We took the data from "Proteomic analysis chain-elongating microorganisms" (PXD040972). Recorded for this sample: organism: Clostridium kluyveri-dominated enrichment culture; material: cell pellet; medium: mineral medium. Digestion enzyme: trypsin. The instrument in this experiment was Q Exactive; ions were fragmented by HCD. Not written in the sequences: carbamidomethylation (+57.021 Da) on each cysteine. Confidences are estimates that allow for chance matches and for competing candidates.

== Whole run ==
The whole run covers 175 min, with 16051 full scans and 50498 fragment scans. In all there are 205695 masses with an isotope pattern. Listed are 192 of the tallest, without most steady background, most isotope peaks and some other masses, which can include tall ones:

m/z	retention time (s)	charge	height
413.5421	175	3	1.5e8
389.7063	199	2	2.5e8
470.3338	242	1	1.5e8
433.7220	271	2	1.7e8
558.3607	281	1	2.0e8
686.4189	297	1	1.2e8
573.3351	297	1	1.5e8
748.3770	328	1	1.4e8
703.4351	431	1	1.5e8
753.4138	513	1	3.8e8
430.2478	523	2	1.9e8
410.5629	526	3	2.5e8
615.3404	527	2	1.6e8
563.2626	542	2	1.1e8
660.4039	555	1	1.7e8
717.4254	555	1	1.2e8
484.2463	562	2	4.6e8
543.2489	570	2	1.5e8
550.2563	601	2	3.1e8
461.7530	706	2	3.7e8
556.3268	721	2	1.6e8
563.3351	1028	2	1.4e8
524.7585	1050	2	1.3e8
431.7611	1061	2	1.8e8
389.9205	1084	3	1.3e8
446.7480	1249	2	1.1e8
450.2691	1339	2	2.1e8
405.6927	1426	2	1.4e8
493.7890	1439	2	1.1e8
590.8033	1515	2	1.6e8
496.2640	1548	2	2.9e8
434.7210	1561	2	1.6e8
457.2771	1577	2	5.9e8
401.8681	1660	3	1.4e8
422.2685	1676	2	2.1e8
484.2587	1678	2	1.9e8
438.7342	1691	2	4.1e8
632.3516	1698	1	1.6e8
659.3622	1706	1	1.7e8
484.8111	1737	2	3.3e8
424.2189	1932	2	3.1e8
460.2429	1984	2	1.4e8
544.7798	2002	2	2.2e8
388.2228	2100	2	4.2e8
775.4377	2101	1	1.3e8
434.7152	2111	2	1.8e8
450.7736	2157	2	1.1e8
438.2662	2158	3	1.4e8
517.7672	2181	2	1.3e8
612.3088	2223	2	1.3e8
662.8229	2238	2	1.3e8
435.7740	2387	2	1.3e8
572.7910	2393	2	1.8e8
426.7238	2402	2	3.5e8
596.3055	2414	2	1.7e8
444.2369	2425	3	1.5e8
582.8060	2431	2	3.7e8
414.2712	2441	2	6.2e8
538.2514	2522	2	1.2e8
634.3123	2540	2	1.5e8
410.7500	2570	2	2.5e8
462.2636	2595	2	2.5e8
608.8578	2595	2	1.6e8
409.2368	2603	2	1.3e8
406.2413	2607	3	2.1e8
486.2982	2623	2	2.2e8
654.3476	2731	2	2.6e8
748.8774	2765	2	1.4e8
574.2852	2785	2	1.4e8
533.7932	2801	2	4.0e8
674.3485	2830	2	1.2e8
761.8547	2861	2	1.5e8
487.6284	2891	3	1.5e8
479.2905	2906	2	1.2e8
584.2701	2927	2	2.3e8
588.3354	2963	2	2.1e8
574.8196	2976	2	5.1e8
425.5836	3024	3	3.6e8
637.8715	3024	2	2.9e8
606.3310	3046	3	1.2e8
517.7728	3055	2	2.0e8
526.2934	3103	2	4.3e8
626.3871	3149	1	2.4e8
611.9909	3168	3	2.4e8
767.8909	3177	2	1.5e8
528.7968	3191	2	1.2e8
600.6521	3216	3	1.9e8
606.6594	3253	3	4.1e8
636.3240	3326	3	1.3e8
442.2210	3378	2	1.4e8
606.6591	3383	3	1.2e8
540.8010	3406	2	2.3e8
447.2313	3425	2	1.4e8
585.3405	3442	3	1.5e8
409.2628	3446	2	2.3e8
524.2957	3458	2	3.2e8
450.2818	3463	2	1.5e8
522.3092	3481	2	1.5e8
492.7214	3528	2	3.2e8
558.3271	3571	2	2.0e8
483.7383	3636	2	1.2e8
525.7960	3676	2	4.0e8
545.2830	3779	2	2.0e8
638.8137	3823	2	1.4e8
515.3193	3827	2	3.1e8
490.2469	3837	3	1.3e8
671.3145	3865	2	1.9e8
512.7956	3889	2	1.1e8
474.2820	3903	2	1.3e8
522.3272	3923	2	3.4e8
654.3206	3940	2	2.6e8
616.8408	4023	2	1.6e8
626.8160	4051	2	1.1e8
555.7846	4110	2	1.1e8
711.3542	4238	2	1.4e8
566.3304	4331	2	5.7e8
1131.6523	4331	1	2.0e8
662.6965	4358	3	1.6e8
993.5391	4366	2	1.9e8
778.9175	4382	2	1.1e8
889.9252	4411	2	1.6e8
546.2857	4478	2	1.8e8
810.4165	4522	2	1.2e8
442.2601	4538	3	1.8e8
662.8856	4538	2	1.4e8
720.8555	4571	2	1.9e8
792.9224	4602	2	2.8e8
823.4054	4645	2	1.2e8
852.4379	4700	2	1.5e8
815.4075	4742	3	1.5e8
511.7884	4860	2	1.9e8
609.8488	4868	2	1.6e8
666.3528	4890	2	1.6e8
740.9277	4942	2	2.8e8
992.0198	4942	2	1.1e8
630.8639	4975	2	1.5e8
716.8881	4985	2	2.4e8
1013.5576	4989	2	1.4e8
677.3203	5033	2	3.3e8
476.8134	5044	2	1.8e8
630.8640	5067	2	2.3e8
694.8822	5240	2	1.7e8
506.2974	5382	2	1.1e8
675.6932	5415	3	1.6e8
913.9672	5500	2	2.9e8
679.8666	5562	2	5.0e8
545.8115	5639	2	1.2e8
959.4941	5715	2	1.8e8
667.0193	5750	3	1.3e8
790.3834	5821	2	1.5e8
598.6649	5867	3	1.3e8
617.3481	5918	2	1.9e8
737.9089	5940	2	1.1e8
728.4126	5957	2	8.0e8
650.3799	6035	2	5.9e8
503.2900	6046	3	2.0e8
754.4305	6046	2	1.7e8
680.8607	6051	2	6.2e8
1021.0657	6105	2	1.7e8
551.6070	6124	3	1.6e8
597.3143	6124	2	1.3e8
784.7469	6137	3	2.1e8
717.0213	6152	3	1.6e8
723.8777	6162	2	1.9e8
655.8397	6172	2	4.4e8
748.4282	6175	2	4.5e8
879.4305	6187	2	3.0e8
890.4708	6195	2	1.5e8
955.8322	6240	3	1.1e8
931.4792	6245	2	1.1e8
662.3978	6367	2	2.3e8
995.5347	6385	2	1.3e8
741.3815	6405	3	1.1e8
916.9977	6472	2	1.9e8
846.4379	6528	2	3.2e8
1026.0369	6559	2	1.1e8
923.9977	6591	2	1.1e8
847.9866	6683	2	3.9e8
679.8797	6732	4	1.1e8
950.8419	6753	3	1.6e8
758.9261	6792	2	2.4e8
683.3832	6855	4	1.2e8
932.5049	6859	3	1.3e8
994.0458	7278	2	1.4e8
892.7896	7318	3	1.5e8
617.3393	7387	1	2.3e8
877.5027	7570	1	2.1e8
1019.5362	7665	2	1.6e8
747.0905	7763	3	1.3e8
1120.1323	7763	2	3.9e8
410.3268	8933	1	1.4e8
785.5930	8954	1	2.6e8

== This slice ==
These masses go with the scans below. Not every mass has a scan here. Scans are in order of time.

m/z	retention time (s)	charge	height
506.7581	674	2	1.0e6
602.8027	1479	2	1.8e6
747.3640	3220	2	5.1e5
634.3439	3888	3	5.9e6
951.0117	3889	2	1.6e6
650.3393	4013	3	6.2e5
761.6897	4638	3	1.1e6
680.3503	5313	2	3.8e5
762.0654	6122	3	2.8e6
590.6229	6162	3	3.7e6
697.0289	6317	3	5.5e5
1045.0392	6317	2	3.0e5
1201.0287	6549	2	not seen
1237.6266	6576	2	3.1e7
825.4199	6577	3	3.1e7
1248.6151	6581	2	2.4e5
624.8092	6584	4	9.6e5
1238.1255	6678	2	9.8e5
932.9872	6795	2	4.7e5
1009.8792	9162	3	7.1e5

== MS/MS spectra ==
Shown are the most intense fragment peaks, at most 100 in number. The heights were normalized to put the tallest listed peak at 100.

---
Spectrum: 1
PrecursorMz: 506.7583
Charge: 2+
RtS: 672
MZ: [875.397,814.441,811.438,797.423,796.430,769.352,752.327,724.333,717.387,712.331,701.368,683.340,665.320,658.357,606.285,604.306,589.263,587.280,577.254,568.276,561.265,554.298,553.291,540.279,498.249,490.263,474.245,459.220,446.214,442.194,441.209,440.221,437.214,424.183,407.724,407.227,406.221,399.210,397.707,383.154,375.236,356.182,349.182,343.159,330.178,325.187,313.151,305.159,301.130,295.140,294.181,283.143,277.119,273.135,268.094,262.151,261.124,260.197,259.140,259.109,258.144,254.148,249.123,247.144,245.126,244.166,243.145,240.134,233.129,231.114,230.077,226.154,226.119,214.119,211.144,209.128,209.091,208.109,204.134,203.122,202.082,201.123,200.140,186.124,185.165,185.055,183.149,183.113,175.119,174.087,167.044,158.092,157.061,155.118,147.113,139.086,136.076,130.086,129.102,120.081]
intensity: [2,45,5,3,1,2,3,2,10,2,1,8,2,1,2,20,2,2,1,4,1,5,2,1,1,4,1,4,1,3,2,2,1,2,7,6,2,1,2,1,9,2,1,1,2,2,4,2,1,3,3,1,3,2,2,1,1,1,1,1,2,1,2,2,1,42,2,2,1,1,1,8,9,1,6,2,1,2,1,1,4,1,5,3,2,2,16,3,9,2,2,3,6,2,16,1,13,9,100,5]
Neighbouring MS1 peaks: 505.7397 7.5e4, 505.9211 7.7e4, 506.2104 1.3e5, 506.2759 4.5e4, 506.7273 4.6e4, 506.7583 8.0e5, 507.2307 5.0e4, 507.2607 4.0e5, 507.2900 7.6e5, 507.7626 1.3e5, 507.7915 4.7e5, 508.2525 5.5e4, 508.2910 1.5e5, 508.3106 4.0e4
Proposed peptide: SNKEFYPK, 99%
Ion assignments: 120.081 = F immonium, 129.102 = y(1)-H2O+, 130.086 = y(1)-NH3+, 136.076 = Y immonium, 147.113 = y(1)+, 174.087 = a(2)+, 185.055 = b(2)-NH3+, 202.082 = b(2)+, 226.154 = y(2)-H2O+, 244.166 = y(2)+, 313.151 = b(3)-NH3+, 330.178 = b(3)+, 397.707 = y(6)-NH3++, 406.221 = y(6)++, 407.227 = y(3)+, 441.209 = b(4)-H2O+, 442.194 = b(4)-NH3+, 459.220 = b(4)+, 498.249 = parent-NH3++, 554.298 = y(4)+, 568.276 = int. KEFY, 589.263 = b(5)-NH3+, 606.285 = b(5)+, 683.340 = y(5)+, 752.327 = b(6)-NH3+, 769.352 = b(6)+, 811.438 = y(6)+

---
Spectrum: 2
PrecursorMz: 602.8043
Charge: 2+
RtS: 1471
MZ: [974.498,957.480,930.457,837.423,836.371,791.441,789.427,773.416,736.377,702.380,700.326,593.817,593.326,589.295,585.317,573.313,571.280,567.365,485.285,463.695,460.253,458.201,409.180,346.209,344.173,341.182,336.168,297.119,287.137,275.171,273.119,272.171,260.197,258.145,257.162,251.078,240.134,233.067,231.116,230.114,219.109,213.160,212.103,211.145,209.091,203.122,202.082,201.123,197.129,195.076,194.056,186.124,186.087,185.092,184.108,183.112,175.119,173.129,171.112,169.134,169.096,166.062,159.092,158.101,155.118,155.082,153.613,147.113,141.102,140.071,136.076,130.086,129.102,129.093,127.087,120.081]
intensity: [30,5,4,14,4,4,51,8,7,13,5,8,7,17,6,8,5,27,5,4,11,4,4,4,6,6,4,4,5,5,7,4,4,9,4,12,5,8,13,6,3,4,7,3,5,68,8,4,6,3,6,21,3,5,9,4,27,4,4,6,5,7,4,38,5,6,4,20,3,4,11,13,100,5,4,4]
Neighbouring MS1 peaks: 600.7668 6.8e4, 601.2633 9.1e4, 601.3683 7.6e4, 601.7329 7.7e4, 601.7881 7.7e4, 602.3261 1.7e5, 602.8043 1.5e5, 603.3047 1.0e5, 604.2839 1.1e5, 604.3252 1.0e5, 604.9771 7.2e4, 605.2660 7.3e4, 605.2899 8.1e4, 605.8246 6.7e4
Proposed peptide: MVSNAIENAQK, 99%
Ion assignments: 129.102 = y(1)-H2O+, 130.086 = y(1)-NH3+, 147.113 = y(1)+, 203.122 = a(2)+, 231.116 = b(2)+, 257.162 = y(2)-H2O+, 258.145 = y(2)-NH3+, 273.119 = int. SNA, 275.171 = y(2)+, 346.209 = y(3)+, 460.253 = y(4)+, 571.280 = y(5)-H2O+, 589.295 = y(5)+, 702.380 = y(6)+, 773.416 = y(7)+, 974.498 = y(9)+

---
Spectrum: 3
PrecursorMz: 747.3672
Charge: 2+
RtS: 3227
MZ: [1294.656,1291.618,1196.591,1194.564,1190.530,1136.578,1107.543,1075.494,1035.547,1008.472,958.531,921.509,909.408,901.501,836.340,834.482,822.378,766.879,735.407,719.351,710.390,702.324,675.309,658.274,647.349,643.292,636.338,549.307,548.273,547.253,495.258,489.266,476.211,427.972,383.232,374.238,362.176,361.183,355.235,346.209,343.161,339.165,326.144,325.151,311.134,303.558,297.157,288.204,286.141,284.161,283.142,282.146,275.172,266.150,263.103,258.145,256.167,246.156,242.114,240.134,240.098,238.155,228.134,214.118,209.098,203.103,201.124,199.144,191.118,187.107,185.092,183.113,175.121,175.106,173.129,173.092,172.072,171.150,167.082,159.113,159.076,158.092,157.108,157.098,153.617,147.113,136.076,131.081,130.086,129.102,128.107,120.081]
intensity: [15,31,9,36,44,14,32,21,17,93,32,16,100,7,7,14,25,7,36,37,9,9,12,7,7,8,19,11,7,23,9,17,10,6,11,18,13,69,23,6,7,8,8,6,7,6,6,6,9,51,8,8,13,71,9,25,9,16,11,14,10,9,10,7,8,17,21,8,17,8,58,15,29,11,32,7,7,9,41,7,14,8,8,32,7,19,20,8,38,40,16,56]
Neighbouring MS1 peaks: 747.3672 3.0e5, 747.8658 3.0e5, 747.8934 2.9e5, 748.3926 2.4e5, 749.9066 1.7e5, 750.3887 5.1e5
Proposed peptide: TTPSVVSFQAN[Deamidated]GER, 99%
Ion assignments: 120.081 = F immonium, 157.108 = y(1)-H2O+, 158.092 = y(1)-NH3+, 175.106 = a(2)+, 175.121 = y(1)+, 185.092 = b(2)-H2O+, 203.103 = b(2)+, 266.150 = int. PSV-H2O, 282.146 = b(3)-H2O+, 284.161 = int. PSV, 286.141 = int. TPS, 361.183 = y(3)+, 383.232 = int. PSVV, 476.211 = y(4)+, 547.253 = y(5)+, 658.274 = y(6)-NH3+, 675.309 = y(6)+, 822.378 = y(7)+, 909.408 = y(8)+, 1008.472 = y(9)+, 1107.543 = y(10)+, 1194.564 = y(11)+, 1291.618 = y(12)+

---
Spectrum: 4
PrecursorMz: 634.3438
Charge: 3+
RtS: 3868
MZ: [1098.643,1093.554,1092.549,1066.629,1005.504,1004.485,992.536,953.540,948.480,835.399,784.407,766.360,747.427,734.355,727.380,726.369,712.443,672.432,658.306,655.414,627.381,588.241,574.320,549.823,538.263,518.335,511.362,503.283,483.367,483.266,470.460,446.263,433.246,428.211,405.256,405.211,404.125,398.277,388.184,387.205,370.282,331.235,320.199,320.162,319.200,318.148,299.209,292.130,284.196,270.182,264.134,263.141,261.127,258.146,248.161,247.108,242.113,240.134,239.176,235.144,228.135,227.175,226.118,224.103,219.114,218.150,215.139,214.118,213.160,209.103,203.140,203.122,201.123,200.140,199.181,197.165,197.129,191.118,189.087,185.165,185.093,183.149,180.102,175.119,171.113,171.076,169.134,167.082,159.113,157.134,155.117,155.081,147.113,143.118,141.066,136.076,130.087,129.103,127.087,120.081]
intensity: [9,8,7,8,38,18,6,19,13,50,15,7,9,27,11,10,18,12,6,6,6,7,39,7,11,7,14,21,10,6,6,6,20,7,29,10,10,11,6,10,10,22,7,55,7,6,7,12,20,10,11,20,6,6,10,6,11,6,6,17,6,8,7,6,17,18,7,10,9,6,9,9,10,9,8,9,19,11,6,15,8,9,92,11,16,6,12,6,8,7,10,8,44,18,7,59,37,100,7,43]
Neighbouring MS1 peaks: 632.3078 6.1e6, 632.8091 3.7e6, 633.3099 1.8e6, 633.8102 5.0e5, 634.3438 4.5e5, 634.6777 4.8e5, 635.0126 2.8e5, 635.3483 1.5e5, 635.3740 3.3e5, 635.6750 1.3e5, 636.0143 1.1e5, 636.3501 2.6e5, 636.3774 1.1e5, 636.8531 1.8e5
Proposed peptide: KVAVIGSGPSGLTCAGDLAK, 99%
Ion assignments: 129.103 = y(1)-H2O+, 130.087 = y(1)-NH3+, 147.113 = y(1)+, 200.140 = y(2)-H2O+, 201.123 = y(2)-NH3+, 218.150 = y(2)+, 224.103 = int. SGP-H2O, 240.134 = int. IGS-H2O, 242.113 = int. SGP, 258.146 = int. IGS, 270.182 = int. VAV, 284.196 = int. AVI, 299.209 = b(3)+, 331.235 = y(3)+, 370.282 = a(4)+, 398.277 = b(4)+, 404.125 = int. CAGD, 446.263 = y(4)+, 483.367 = a(5)+, 503.283 = y(5)+, 511.362 = b(5)+, 538.263 = y(11)-NH3++, 574.320 = y(6)+, 655.414 = b(7)+, 712.443 = b(8)+, 734.355 = y(7)+, 835.399 = y(8)+, 948.480 = y(9)+, 953.540 = b(11)+, 1005.504 = y(10)+, 1066.629 = b(12)+, 1092.549 = y(11)+, 1093.554 = y(11)+ M+1

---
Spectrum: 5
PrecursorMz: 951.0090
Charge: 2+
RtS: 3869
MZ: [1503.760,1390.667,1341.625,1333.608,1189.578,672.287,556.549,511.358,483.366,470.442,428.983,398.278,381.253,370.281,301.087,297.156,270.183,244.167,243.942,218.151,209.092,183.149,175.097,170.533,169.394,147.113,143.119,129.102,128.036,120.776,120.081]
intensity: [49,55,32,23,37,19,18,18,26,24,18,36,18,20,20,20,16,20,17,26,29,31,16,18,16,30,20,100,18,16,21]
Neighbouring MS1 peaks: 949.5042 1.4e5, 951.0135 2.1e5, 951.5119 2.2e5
The same neutral mass as scan 4, in a different charge state and at about the same time. Shared peaks include that scan's b(4)+, b(5)+, y(1)+ and y(2)+.
Proposed peptide: KVAVIGSGPSGLTCAGDLAK, 90%
Ion assignments: 129.102 = y(1)-H2O+, 147.113 = y(1)+, 218.151 = y(2)+, 270.183 = int. VAV, 370.281 = a(4)+, 381.253 = b(4)-NH3+, 398.278 = b(4)+, 483.366 = a(5)+, 511.358 = b(5)+, 1189.578 = y(12)+, 1390.667 = y(15)+, 1503.760 = y(16)+

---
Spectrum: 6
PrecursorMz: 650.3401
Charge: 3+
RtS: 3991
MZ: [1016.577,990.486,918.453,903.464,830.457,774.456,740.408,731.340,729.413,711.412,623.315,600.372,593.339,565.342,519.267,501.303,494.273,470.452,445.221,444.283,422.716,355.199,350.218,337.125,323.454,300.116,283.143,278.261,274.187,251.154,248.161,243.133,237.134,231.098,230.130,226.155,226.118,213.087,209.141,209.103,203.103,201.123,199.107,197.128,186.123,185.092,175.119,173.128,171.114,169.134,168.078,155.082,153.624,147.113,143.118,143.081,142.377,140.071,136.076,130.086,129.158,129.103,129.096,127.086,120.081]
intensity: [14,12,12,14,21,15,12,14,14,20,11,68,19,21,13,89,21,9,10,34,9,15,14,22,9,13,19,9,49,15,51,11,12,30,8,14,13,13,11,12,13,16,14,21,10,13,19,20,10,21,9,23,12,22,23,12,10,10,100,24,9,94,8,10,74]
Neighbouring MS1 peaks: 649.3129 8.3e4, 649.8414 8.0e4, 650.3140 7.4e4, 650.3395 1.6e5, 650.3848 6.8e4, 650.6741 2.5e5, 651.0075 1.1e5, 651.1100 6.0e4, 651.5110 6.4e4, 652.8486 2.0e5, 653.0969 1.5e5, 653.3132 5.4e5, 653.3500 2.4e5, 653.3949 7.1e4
Proposed peptide: DKLHVFYSETEVGPVTK, 99%
Ion assignments: 120.081 = F immonium, 127.086 = int. GP-CO, 129.103 = y(1)-H2O+, 130.086 = y(1)-NH3+, 136.076 = Y immonium, 147.113 = y(1)+, 155.082 = int. GP, 169.134 = int. PV-CO, 173.128 = int. VT-CO, 197.128 = int. PV, 201.123 = int. VT, 203.103 = int. ET-CO, 209.141 = int. HV-CO, 213.087 = int. ET-H2O, 226.118 = b(2)-H2O+, 231.098 = int. ET, 237.134 = int. HV, 248.161 = y(2)+, 251.154 = y(5)++, 350.218 = int. LHV, 355.199 = int. GPVT, 444.283 = y(4)+, 494.273 = b(4)+, 501.303 = y(5)+, 565.342 = a(5)+, 593.339 = b(5)+, 600.372 = y(6)+, 711.412 = y(7)-H2O+, 729.413 = y(7)+, 740.408 = b(6)+, 830.457 = y(8)+, 903.464 = b(7)+

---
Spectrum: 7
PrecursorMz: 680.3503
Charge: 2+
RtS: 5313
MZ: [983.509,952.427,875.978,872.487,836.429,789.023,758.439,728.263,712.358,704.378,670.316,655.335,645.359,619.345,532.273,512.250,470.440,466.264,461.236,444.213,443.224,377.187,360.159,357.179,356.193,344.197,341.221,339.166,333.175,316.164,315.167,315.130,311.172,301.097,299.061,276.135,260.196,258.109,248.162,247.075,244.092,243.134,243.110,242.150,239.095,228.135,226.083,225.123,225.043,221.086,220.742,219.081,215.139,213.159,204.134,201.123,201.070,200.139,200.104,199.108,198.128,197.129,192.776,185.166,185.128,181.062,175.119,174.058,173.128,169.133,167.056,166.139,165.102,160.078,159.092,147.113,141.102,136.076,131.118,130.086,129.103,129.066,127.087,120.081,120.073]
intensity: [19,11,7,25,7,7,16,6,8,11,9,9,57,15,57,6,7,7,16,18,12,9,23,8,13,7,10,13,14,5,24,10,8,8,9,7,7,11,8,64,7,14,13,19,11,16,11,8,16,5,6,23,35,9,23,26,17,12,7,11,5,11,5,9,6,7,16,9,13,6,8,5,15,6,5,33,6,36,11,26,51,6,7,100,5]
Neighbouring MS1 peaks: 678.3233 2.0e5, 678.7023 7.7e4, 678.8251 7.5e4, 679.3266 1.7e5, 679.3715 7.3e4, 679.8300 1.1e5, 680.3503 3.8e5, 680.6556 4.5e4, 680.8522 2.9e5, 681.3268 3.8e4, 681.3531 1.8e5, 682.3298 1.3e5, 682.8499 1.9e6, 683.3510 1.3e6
Proposed peptide: MDLQNILAQEGK, 99%
Ion assignments: 129.103 = y(1)-H2O+, 130.086 = y(1)-NH3+, 147.113 = y(1)+, 204.134 = y(2)+, 219.081 = a(2)+, 247.075 = b(2)+, 315.130 = int. QEG, 315.167 = y(3)-H2O+, 333.175 = y(3)+, 341.221 = int. NIL, 356.193 = int. LQN, 357.179 = int. DLQ, 360.159 = b(3)+, 443.224 = y(4)-H2O+, 444.213 = y(4)-NH3+, 461.236 = y(4)+, 532.273 = y(5)+, 645.359 = y(6)+, 758.439 = y(7)+, 872.487 = y(8)+, 983.509 = y(9)-NH3+

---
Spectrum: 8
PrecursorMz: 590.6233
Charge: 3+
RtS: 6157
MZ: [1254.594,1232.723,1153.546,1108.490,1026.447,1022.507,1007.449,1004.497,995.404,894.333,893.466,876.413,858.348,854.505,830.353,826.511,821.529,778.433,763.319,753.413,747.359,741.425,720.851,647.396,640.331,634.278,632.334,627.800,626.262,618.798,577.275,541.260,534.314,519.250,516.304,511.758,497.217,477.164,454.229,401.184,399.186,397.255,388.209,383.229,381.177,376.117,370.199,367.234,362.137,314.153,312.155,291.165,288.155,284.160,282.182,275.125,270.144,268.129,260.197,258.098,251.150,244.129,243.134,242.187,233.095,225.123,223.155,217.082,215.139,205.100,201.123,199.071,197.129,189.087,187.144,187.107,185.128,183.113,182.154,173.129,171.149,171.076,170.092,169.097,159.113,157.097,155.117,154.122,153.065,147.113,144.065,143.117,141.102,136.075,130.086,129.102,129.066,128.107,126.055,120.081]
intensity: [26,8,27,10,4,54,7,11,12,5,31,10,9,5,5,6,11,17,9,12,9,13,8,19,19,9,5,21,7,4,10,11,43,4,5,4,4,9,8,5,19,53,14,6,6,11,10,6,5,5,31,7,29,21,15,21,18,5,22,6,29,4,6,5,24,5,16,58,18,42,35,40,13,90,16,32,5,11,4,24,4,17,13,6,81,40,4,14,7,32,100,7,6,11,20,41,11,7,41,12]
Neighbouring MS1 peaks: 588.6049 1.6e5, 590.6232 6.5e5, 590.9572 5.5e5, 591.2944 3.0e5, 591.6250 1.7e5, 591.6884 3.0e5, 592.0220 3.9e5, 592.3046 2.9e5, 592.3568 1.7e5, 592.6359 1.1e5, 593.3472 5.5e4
Proposed peptide: DTLSVTMEDMLHHIK, 99%
Ion assignments: 129.102 = y(1)-H2O+, 130.086 = y(1)-NH3+, 147.113 = y(1)+, 189.087 = a(2)+, 199.071 = b(2)-H2O+, 217.082 = b(2)+, 242.187 = y(2)-H2O+, 260.197 = y(2)+, 270.144 = int. SVT-H2O, 288.155 = int. SVT, 312.155 = b(3)-H2O+, 362.137 = int. TME, 376.117 = int. MED, 388.209 = int. LHH, 397.255 = y(3)+, 399.186 = b(4)-H2O+, 477.164 = int. TMED, 497.217 = int. DMLH, 511.758 = y(8)++, 516.304 = y(4)-H2O+, 519.250 = int. MLHH, 534.314 = y(4)+, 577.275 = y(9)++, 618.798 = y(10)-H2O++, 627.800 = y(10)++, 647.396 = y(5)+, 720.851 = y(12)++, 778.433 = y(6)+, 893.466 = y(7)+, 1004.497 = y(8)-H2O+, 1022.507 = y(8)+, 1153.546 = y(9)+, 1254.594 = y(10)+

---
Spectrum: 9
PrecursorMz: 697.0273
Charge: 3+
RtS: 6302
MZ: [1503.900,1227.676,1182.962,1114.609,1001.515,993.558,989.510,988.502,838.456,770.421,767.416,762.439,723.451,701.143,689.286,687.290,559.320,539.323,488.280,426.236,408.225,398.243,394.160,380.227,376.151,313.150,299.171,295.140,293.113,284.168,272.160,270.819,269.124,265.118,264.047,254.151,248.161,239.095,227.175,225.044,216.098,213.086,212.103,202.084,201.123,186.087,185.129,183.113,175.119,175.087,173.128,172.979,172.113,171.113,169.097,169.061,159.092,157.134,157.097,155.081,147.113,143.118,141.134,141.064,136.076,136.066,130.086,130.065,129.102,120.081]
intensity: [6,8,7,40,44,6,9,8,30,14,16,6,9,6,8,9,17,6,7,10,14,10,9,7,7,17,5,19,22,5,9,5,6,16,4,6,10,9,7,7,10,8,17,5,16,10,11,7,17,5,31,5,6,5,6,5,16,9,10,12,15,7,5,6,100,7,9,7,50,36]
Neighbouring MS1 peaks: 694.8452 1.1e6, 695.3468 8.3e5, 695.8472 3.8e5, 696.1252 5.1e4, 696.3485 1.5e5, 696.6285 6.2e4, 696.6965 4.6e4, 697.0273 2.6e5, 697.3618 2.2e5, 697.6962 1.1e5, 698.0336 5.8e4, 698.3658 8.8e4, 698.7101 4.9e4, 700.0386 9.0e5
Proposed peptide: GVYETPGGTILYAAHAALER, 99%
Ion assignments: 129.102 = a(2)+, 136.076 = Y immonium, 157.097 = b(2)+, 175.119 = y(1)+, 212.103 = int. PGG, 216.098 = int. GGT, 254.151 = int. GTI-H2O, 272.160 = int. GTI, 313.150 = int. TPGG, 376.151 = int. YET-H2O, 394.160 = int. YET, 426.236 = int. PGGTI, 488.280 = y(4)+, 559.320 = y(5)+, 767.416 = y(7)+, 770.421 = y(15)++, 838.456 = y(8)+, 1001.515 = y(9)+, 1114.609 = y(10)+, 1227.676 = y(11)+

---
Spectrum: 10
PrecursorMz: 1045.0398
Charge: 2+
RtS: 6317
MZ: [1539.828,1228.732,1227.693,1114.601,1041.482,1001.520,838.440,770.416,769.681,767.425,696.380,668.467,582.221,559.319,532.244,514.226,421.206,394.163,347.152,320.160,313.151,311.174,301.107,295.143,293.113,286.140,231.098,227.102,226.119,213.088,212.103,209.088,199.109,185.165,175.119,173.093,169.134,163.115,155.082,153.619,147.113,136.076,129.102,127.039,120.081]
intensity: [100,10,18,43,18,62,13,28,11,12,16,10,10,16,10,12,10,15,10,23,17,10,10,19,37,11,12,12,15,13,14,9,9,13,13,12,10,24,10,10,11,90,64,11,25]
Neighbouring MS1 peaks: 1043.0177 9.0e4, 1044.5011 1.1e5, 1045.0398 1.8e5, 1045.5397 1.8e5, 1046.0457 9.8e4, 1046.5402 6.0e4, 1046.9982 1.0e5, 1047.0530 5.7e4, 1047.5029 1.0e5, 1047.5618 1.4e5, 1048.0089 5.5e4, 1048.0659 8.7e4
The same neutral mass as scan 9, at another charge and at about the same time. The peaks in common include scan 9's y(1)+, y(5)+, y(7)+, y(9)+, y(10)+, y(11)+ and y(15)++.
Proposed peptide: GVYETPGGTILYAAHAALER, 99%
Ion assignments: 129.102 = a(2)+, 136.076 = Y immonium, 155.082 = int. PG, 175.119 = y(1)+, 199.109 = int. TP, 212.103 = int. PGG, 213.088 = int. ET-H2O, 231.098 = int. ET, 293.113 = int. YE, 313.151 = int. TPGG, 320.160 = b(3)+, 394.163 = int. YET, 532.244 = b(5)-H2O+, 559.319 = y(5)+, 696.380 = y(6)+, 767.425 = y(7)+, 770.416 = y(15)++, 1001.520 = y(9)+, 1114.601 = y(10)+, 1227.693 = y(11)+, 1539.828 = y(15)+

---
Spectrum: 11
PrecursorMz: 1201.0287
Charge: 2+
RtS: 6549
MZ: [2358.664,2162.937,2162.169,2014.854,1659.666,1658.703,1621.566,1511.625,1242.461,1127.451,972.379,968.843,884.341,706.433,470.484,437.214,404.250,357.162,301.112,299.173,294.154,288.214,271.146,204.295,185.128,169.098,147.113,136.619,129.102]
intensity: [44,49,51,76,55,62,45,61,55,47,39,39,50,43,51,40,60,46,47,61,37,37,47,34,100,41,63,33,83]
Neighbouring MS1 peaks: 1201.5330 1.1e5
Proposed peptide: IAMAPMGAFGLVDNECCFNQR, 90%
Ion assignments: 185.128 = b(2)+, 884.341 = y(6)+, 1242.461 = y(9)+, 1511.625 = y(12)+, 1658.703 = y(13)+, 2014.854 = y(17)+

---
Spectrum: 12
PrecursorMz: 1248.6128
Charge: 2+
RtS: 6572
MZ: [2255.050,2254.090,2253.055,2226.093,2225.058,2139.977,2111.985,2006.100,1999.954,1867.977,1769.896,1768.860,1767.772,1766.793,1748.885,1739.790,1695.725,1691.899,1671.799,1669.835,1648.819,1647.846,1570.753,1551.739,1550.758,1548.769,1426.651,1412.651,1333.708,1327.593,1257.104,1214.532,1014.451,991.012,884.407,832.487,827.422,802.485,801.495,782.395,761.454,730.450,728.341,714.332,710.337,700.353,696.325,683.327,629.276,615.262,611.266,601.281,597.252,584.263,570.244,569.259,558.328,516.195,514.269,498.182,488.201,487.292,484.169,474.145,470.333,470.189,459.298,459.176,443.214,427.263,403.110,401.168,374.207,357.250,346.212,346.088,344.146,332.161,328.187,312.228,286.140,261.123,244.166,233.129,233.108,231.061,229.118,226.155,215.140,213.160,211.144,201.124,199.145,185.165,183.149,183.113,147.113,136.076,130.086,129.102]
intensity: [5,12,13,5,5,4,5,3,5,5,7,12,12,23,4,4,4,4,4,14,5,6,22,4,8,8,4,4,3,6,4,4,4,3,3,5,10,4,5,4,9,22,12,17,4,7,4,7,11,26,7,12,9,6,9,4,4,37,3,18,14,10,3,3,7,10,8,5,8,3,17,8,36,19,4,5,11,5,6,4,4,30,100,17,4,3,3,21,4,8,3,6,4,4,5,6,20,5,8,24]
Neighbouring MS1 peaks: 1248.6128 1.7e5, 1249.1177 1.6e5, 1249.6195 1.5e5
Proposed peptide: IGDDDIVVVGGTENMSAAPYLLPK with a sodium ion in place of a proton (+21.982 Da) (unlocalised), 90%
Ion assignments: 129.102 = y(1)-H2O+, 130.086 = y(1)-NH3+, 136.076 = Y immonium, 147.113 = y(1)+, 183.149 = int. LP-CO, 185.165 = int. IV-CO, 199.145 = int. VV, 201.124 = int. DI-CO, 211.144 = int. LP, 213.160 = int. IV, 226.155 = y(2)-H2O+, 229.118 = int. DI, 231.061 = int. DD, 233.129 = int. PY-CO, 244.166 = y(2)+, 261.123 = int. PY, 286.140 = b(3)+, 312.228 = int. IVV, 328.187 = int. DIV, 332.161 = int. APY, 344.146 = int. DDI, 346.088 = int. DDD, 357.250 = y(3)+, 374.207 = int. PYL, 401.168 = b(4)+, 403.110 = int. GDDD, 443.214 = int. DDIV, 459.176 = int. DDDI, 470.333 = y(4)+, 487.292 = int. PYLL, 488.201 = a(5)+, 498.182 = b(5)-H2O+, 516.195 = b(5)+, 601.281 = a(6)+, 611.266 = b(6)-H2O+, 629.276 = b(6)+, 700.353 = a(7)+, 710.337 = b(7)-H2O+, 728.341 = b(7)+, 730.450 = y(6)+, 801.495 = y(7)+, 827.422 = b(8)+, 991.012 = y(19)++, 1570.753 = y(15)+, 1669.835 = y(16)+, 1695.725 = b(17)+, 1766.793 = b(18)+, 1768.860 = y(17)+, 1867.977 = y(18)+, 2111.985 = a(21)+, 2139.977 = b(21)+, 2253.055 = b(22)+

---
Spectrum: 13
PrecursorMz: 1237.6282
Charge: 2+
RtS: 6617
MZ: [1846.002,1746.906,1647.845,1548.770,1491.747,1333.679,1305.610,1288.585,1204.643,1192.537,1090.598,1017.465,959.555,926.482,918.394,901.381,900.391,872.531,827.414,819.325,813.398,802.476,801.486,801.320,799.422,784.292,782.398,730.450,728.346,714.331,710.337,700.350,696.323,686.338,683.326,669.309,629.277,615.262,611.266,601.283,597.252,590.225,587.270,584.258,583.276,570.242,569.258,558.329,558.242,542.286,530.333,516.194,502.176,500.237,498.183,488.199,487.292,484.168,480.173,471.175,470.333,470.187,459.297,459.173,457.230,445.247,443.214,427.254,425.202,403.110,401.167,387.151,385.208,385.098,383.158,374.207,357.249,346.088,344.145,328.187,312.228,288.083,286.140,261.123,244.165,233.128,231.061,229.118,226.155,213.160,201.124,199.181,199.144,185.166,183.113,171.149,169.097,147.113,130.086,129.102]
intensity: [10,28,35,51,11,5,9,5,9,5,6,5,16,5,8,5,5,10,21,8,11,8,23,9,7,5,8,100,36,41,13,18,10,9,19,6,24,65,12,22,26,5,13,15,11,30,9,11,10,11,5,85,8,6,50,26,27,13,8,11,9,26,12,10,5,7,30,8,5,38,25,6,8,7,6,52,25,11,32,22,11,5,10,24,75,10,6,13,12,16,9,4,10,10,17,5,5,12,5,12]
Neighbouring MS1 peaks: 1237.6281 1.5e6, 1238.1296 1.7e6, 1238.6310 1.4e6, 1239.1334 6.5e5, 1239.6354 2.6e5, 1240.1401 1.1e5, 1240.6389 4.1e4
Against scan 12, this peptide measures about 21.97 Da lighter. Shared peaks include that scan's b(7)+, b(8)+, y(1)+, y(2)+, y(3)+, y(4)+, y(6)+ and y(7)+. Shifted by that mass: that scan's y(15)+ to 1548.770, y(16)+ to 1647.845, y(17)+ to 1746.906.
Proposed peptide: IGDDDIVVVGGTENMSAAPYLLPK, 99%
Ion assignments: 129.102 = y(1)-H2O+, 130.086 = y(1)-NH3+, 147.113 = y(1)+, 169.097 = int. AP, 171.149 = int. VV-CO, 185.166 = int. IV-CO, 199.144 = int. VV, 201.124 = int. DI-CO, 213.160 = int. IV, 226.155 = y(2)-H2O+, 229.118 = int. DI, 231.061 = int. DD, 233.128 = int. PY-CO, 244.165 = y(2)+, 261.123 = int. PY, 286.140 = b(3)+, 288.083 = int. GDD, 312.228 = int. IVV, 328.187 = int. DIV, 344.145 = int. DDI, 346.088 = int. DDD, 357.249 = y(3)+, 374.207 = int. PYL, 383.158 = b(4)-H2O+, 401.167 = b(4)+, 403.110 = int. GDDD, 427.254 = int. DIVV, 443.214 = int. DDIV, 445.247 = int. APYL, 459.173 = int. DDDI, 470.333 = y(4)+, 487.292 = int. PYLL, 488.199 = a(5)+, 498.183 = b(5)-H2O+, 516.194 = b(5)+, 601.283 = a(6)+, 611.266 = b(6)-H2O+, 629.277 = b(6)+, 700.350 = a(7)+, 710.337 = b(7)-H2O+, 728.346 = b(7)+, 730.450 = y(6)+, 799.422 = a(8)+, 801.486 = y(7)+, 827.414 = b(8)+, 872.531 = y(8)+, 926.482 = b(9)+, 959.555 = y(9)+, 1090.598 = y(10)+, 1204.643 = y(11)+, 1333.679 = y(12)+, 1491.747 = y(14)+, 1548.770 = y(15)+, 1647.845 = y(16)+, 1746.906 = y(17)+

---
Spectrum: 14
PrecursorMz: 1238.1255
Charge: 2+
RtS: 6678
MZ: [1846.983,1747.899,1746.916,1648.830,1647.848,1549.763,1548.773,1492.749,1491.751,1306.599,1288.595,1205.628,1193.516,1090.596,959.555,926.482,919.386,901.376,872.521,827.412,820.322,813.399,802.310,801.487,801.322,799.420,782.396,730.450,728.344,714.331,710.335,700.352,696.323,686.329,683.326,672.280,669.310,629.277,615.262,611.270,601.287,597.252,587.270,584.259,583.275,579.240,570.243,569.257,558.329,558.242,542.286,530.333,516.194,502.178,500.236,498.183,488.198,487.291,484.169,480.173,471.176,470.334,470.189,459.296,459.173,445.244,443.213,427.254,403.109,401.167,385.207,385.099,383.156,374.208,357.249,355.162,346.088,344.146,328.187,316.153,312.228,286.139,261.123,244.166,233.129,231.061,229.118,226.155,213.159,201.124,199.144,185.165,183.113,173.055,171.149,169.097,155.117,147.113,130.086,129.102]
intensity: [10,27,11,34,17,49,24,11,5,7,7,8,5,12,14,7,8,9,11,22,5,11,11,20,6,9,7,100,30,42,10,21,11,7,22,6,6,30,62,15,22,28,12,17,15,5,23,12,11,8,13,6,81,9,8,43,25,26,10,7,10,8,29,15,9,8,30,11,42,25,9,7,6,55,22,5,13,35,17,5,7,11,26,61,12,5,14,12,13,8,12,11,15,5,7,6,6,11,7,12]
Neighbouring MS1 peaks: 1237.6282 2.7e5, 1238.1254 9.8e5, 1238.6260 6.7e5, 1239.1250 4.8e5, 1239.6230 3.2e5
Relative to scan 13, this peptide measures about 0.99 Da heavier. Recurring here: that scan's y(2)+, y(3)+, y(4)+, y(6)+, y(7)+, y(8)+, y(9)+ and y(10)+. Moved by the same mass: that scan's y(11)+ to 1205.628, y(14)+ to 1492.749, y(15)+ to 1549.763, y(16)+ to 1648.830, y(17)+ to 1747.899.
Proposed peptide: IGDDDIVVVGGTEN[Deamidated]MSAAPYLLPK, 95%
Ion assignments: 129.102 = y(1)-H2O+, 130.086 = y(1)-NH3+, 147.113 = y(1)+, 226.155 = y(2)-H2O+, 244.166 = y(2)+, 286.139 = b(3)+, 312.228 = int. IVV, 328.187 = int. DIV, 344.146 = int. DDI, 346.088 = int. DDD, 357.249 = y(3)+, 374.208 = int. PYL, 383.156 = b(4)-H2O+, 401.167 = b(4)+, 403.109 = int. GDDD, 427.254 = int. DIVV, 443.213 = int. DDIV, 445.244 = int. APYL, 459.173 = int. DDDI, 470.334 = y(4)+, 487.291 = int. PYLL, 488.198 = a(5)+, 498.183 = b(5)-H2O+, 516.194 = b(5)+, 601.287 = a(6)+, 611.270 = b(6)-H2O+, 629.277 = b(6)+, 700.352 = a(7)+, 710.335 = b(7)-H2O+, 728.344 = b(7)+, 730.450 = y(6)+, 799.420 = a(8)+, 801.487 = y(7)+, 827.412 = b(8)+, 872.521 = y(8)+, 926.482 = b(9)+, 959.555 = y(9)+, 1090.596 = y(10)+, 1205.628 = y(11)+, 1492.749 = y(14)+, 1549.763 = y(15)+, 1648.830 = y(16)+, 1747.899 = y(17)+

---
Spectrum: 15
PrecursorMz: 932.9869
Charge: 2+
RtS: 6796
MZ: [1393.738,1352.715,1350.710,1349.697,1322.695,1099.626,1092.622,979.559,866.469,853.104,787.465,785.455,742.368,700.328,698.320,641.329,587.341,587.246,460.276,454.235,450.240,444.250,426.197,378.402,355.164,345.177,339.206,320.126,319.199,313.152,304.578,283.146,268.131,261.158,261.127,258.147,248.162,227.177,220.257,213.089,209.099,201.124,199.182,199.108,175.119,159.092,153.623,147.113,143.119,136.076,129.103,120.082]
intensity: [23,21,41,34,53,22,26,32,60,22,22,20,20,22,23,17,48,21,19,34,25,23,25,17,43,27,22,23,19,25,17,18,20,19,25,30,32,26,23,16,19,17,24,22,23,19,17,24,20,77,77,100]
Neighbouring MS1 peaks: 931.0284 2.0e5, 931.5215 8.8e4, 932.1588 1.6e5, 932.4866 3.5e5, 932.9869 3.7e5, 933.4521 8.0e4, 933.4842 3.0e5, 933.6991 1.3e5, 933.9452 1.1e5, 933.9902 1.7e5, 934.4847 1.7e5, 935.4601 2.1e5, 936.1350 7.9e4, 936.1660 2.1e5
Proposed peptide: VSNGIADDLLTTTIMATK at M+1, 60%; else VSN[Deamidated]GIADDLLTTTIMATK, 40%
Deamidation and a 13C precursor both add about 1 Da.
Ion assignments (first sequence): 129.103 = y(1)-H2O+, 147.113 = y(1)+, 248.162 = y(2)+, 319.199 = y(3)+, 450.240 = y(4)+, 454.235 = b(5)-NH3+, 866.469 = y(8)+, 979.559 = y(9)+, 1322.695 = y(12)+, 1393.738 = y(13)+

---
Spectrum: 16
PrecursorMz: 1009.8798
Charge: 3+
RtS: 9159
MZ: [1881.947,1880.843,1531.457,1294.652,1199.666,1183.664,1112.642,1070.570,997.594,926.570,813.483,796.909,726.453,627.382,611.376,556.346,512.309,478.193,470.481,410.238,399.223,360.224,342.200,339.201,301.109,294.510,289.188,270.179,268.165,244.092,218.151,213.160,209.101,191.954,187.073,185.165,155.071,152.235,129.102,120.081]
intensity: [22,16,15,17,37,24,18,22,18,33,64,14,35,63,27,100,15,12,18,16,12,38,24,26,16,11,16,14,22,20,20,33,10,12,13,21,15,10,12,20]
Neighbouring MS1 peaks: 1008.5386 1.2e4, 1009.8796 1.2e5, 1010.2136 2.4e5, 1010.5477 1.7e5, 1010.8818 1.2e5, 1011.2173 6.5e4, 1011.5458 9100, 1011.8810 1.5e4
Proposed peptide: LVELGVSASDVLVVGGEGFSDALSVAPVAAAK, 98%
Ion assignments: 120.081 = F immonium, 129.102 = y(1)-H2O+, 185.165 = a(2)+, 187.073 = int. GE, 213.160 = b(2)+, 218.151 = y(2)+, 244.092 = int. GGE, 268.165 = int. VAP, 289.188 = y(3)+, 339.201 = int. APVA, 342.200 = b(3)+, 360.224 = y(4)+, 399.223 = int. VELG, 410.238 = int. PVAAA, 512.309 = b(5)+, 556.346 = y(6)+, 611.376 = b(6)+, 627.382 = y(7)+, 726.453 = y(8)+, 813.483 = y(9)+, 926.570 = y(10)+, 997.594 = y(11)+, 1070.570 = b(11)+, 1112.642 = y(12)+, 1183.664 = b(12)+, 1199.666 = y(13)+

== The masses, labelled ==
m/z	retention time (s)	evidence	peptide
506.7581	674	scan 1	SNKEFYPK
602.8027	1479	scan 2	MVSNAIENAQK
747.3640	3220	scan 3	TTPSVVSFQAN[Deamidated]GER
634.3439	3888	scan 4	KVAVIGSGPSGLTCAGDLAK
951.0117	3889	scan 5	KVAVIGSGPSGLTCAGDLAK
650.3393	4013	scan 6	DKLHVFYSETEVGPVTK
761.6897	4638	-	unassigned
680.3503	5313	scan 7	MDLQNILAQEGK
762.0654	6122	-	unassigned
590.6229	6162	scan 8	DTLSVTMEDMLHHIK
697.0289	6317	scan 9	GVYETPGGTILYAAHAALER
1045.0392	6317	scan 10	GVYETPGGTILYAAHAALER
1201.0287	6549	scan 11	IAMAPMGAFGLVDNECCFNQR
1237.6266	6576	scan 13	IGDDDIVVVGGTENMSAAPYLLPK
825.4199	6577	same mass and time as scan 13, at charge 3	IGDDDIVVVGGTENMSAAPYLLPK
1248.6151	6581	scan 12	IGDDDIVVVGGTENMSAAPYLLPK and a sodium ion in place of a proton (+21.982 Da), position not fixed by the fragments
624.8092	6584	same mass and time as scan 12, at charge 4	IGDDDIVVVGGTENMSAAPYLLPK with a sodium ion in place of a proton (+21.982 Da); the site is not settled
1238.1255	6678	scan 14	IGDDDIVVVGGTEN[Deamidated]MSAAPYLLPK
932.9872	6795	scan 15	VSNGIADDLLTTTIMATK at M+1 (uncertain)
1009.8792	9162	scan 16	LVELGVSASDVLVVGGEGFSDALSVAPVAAAK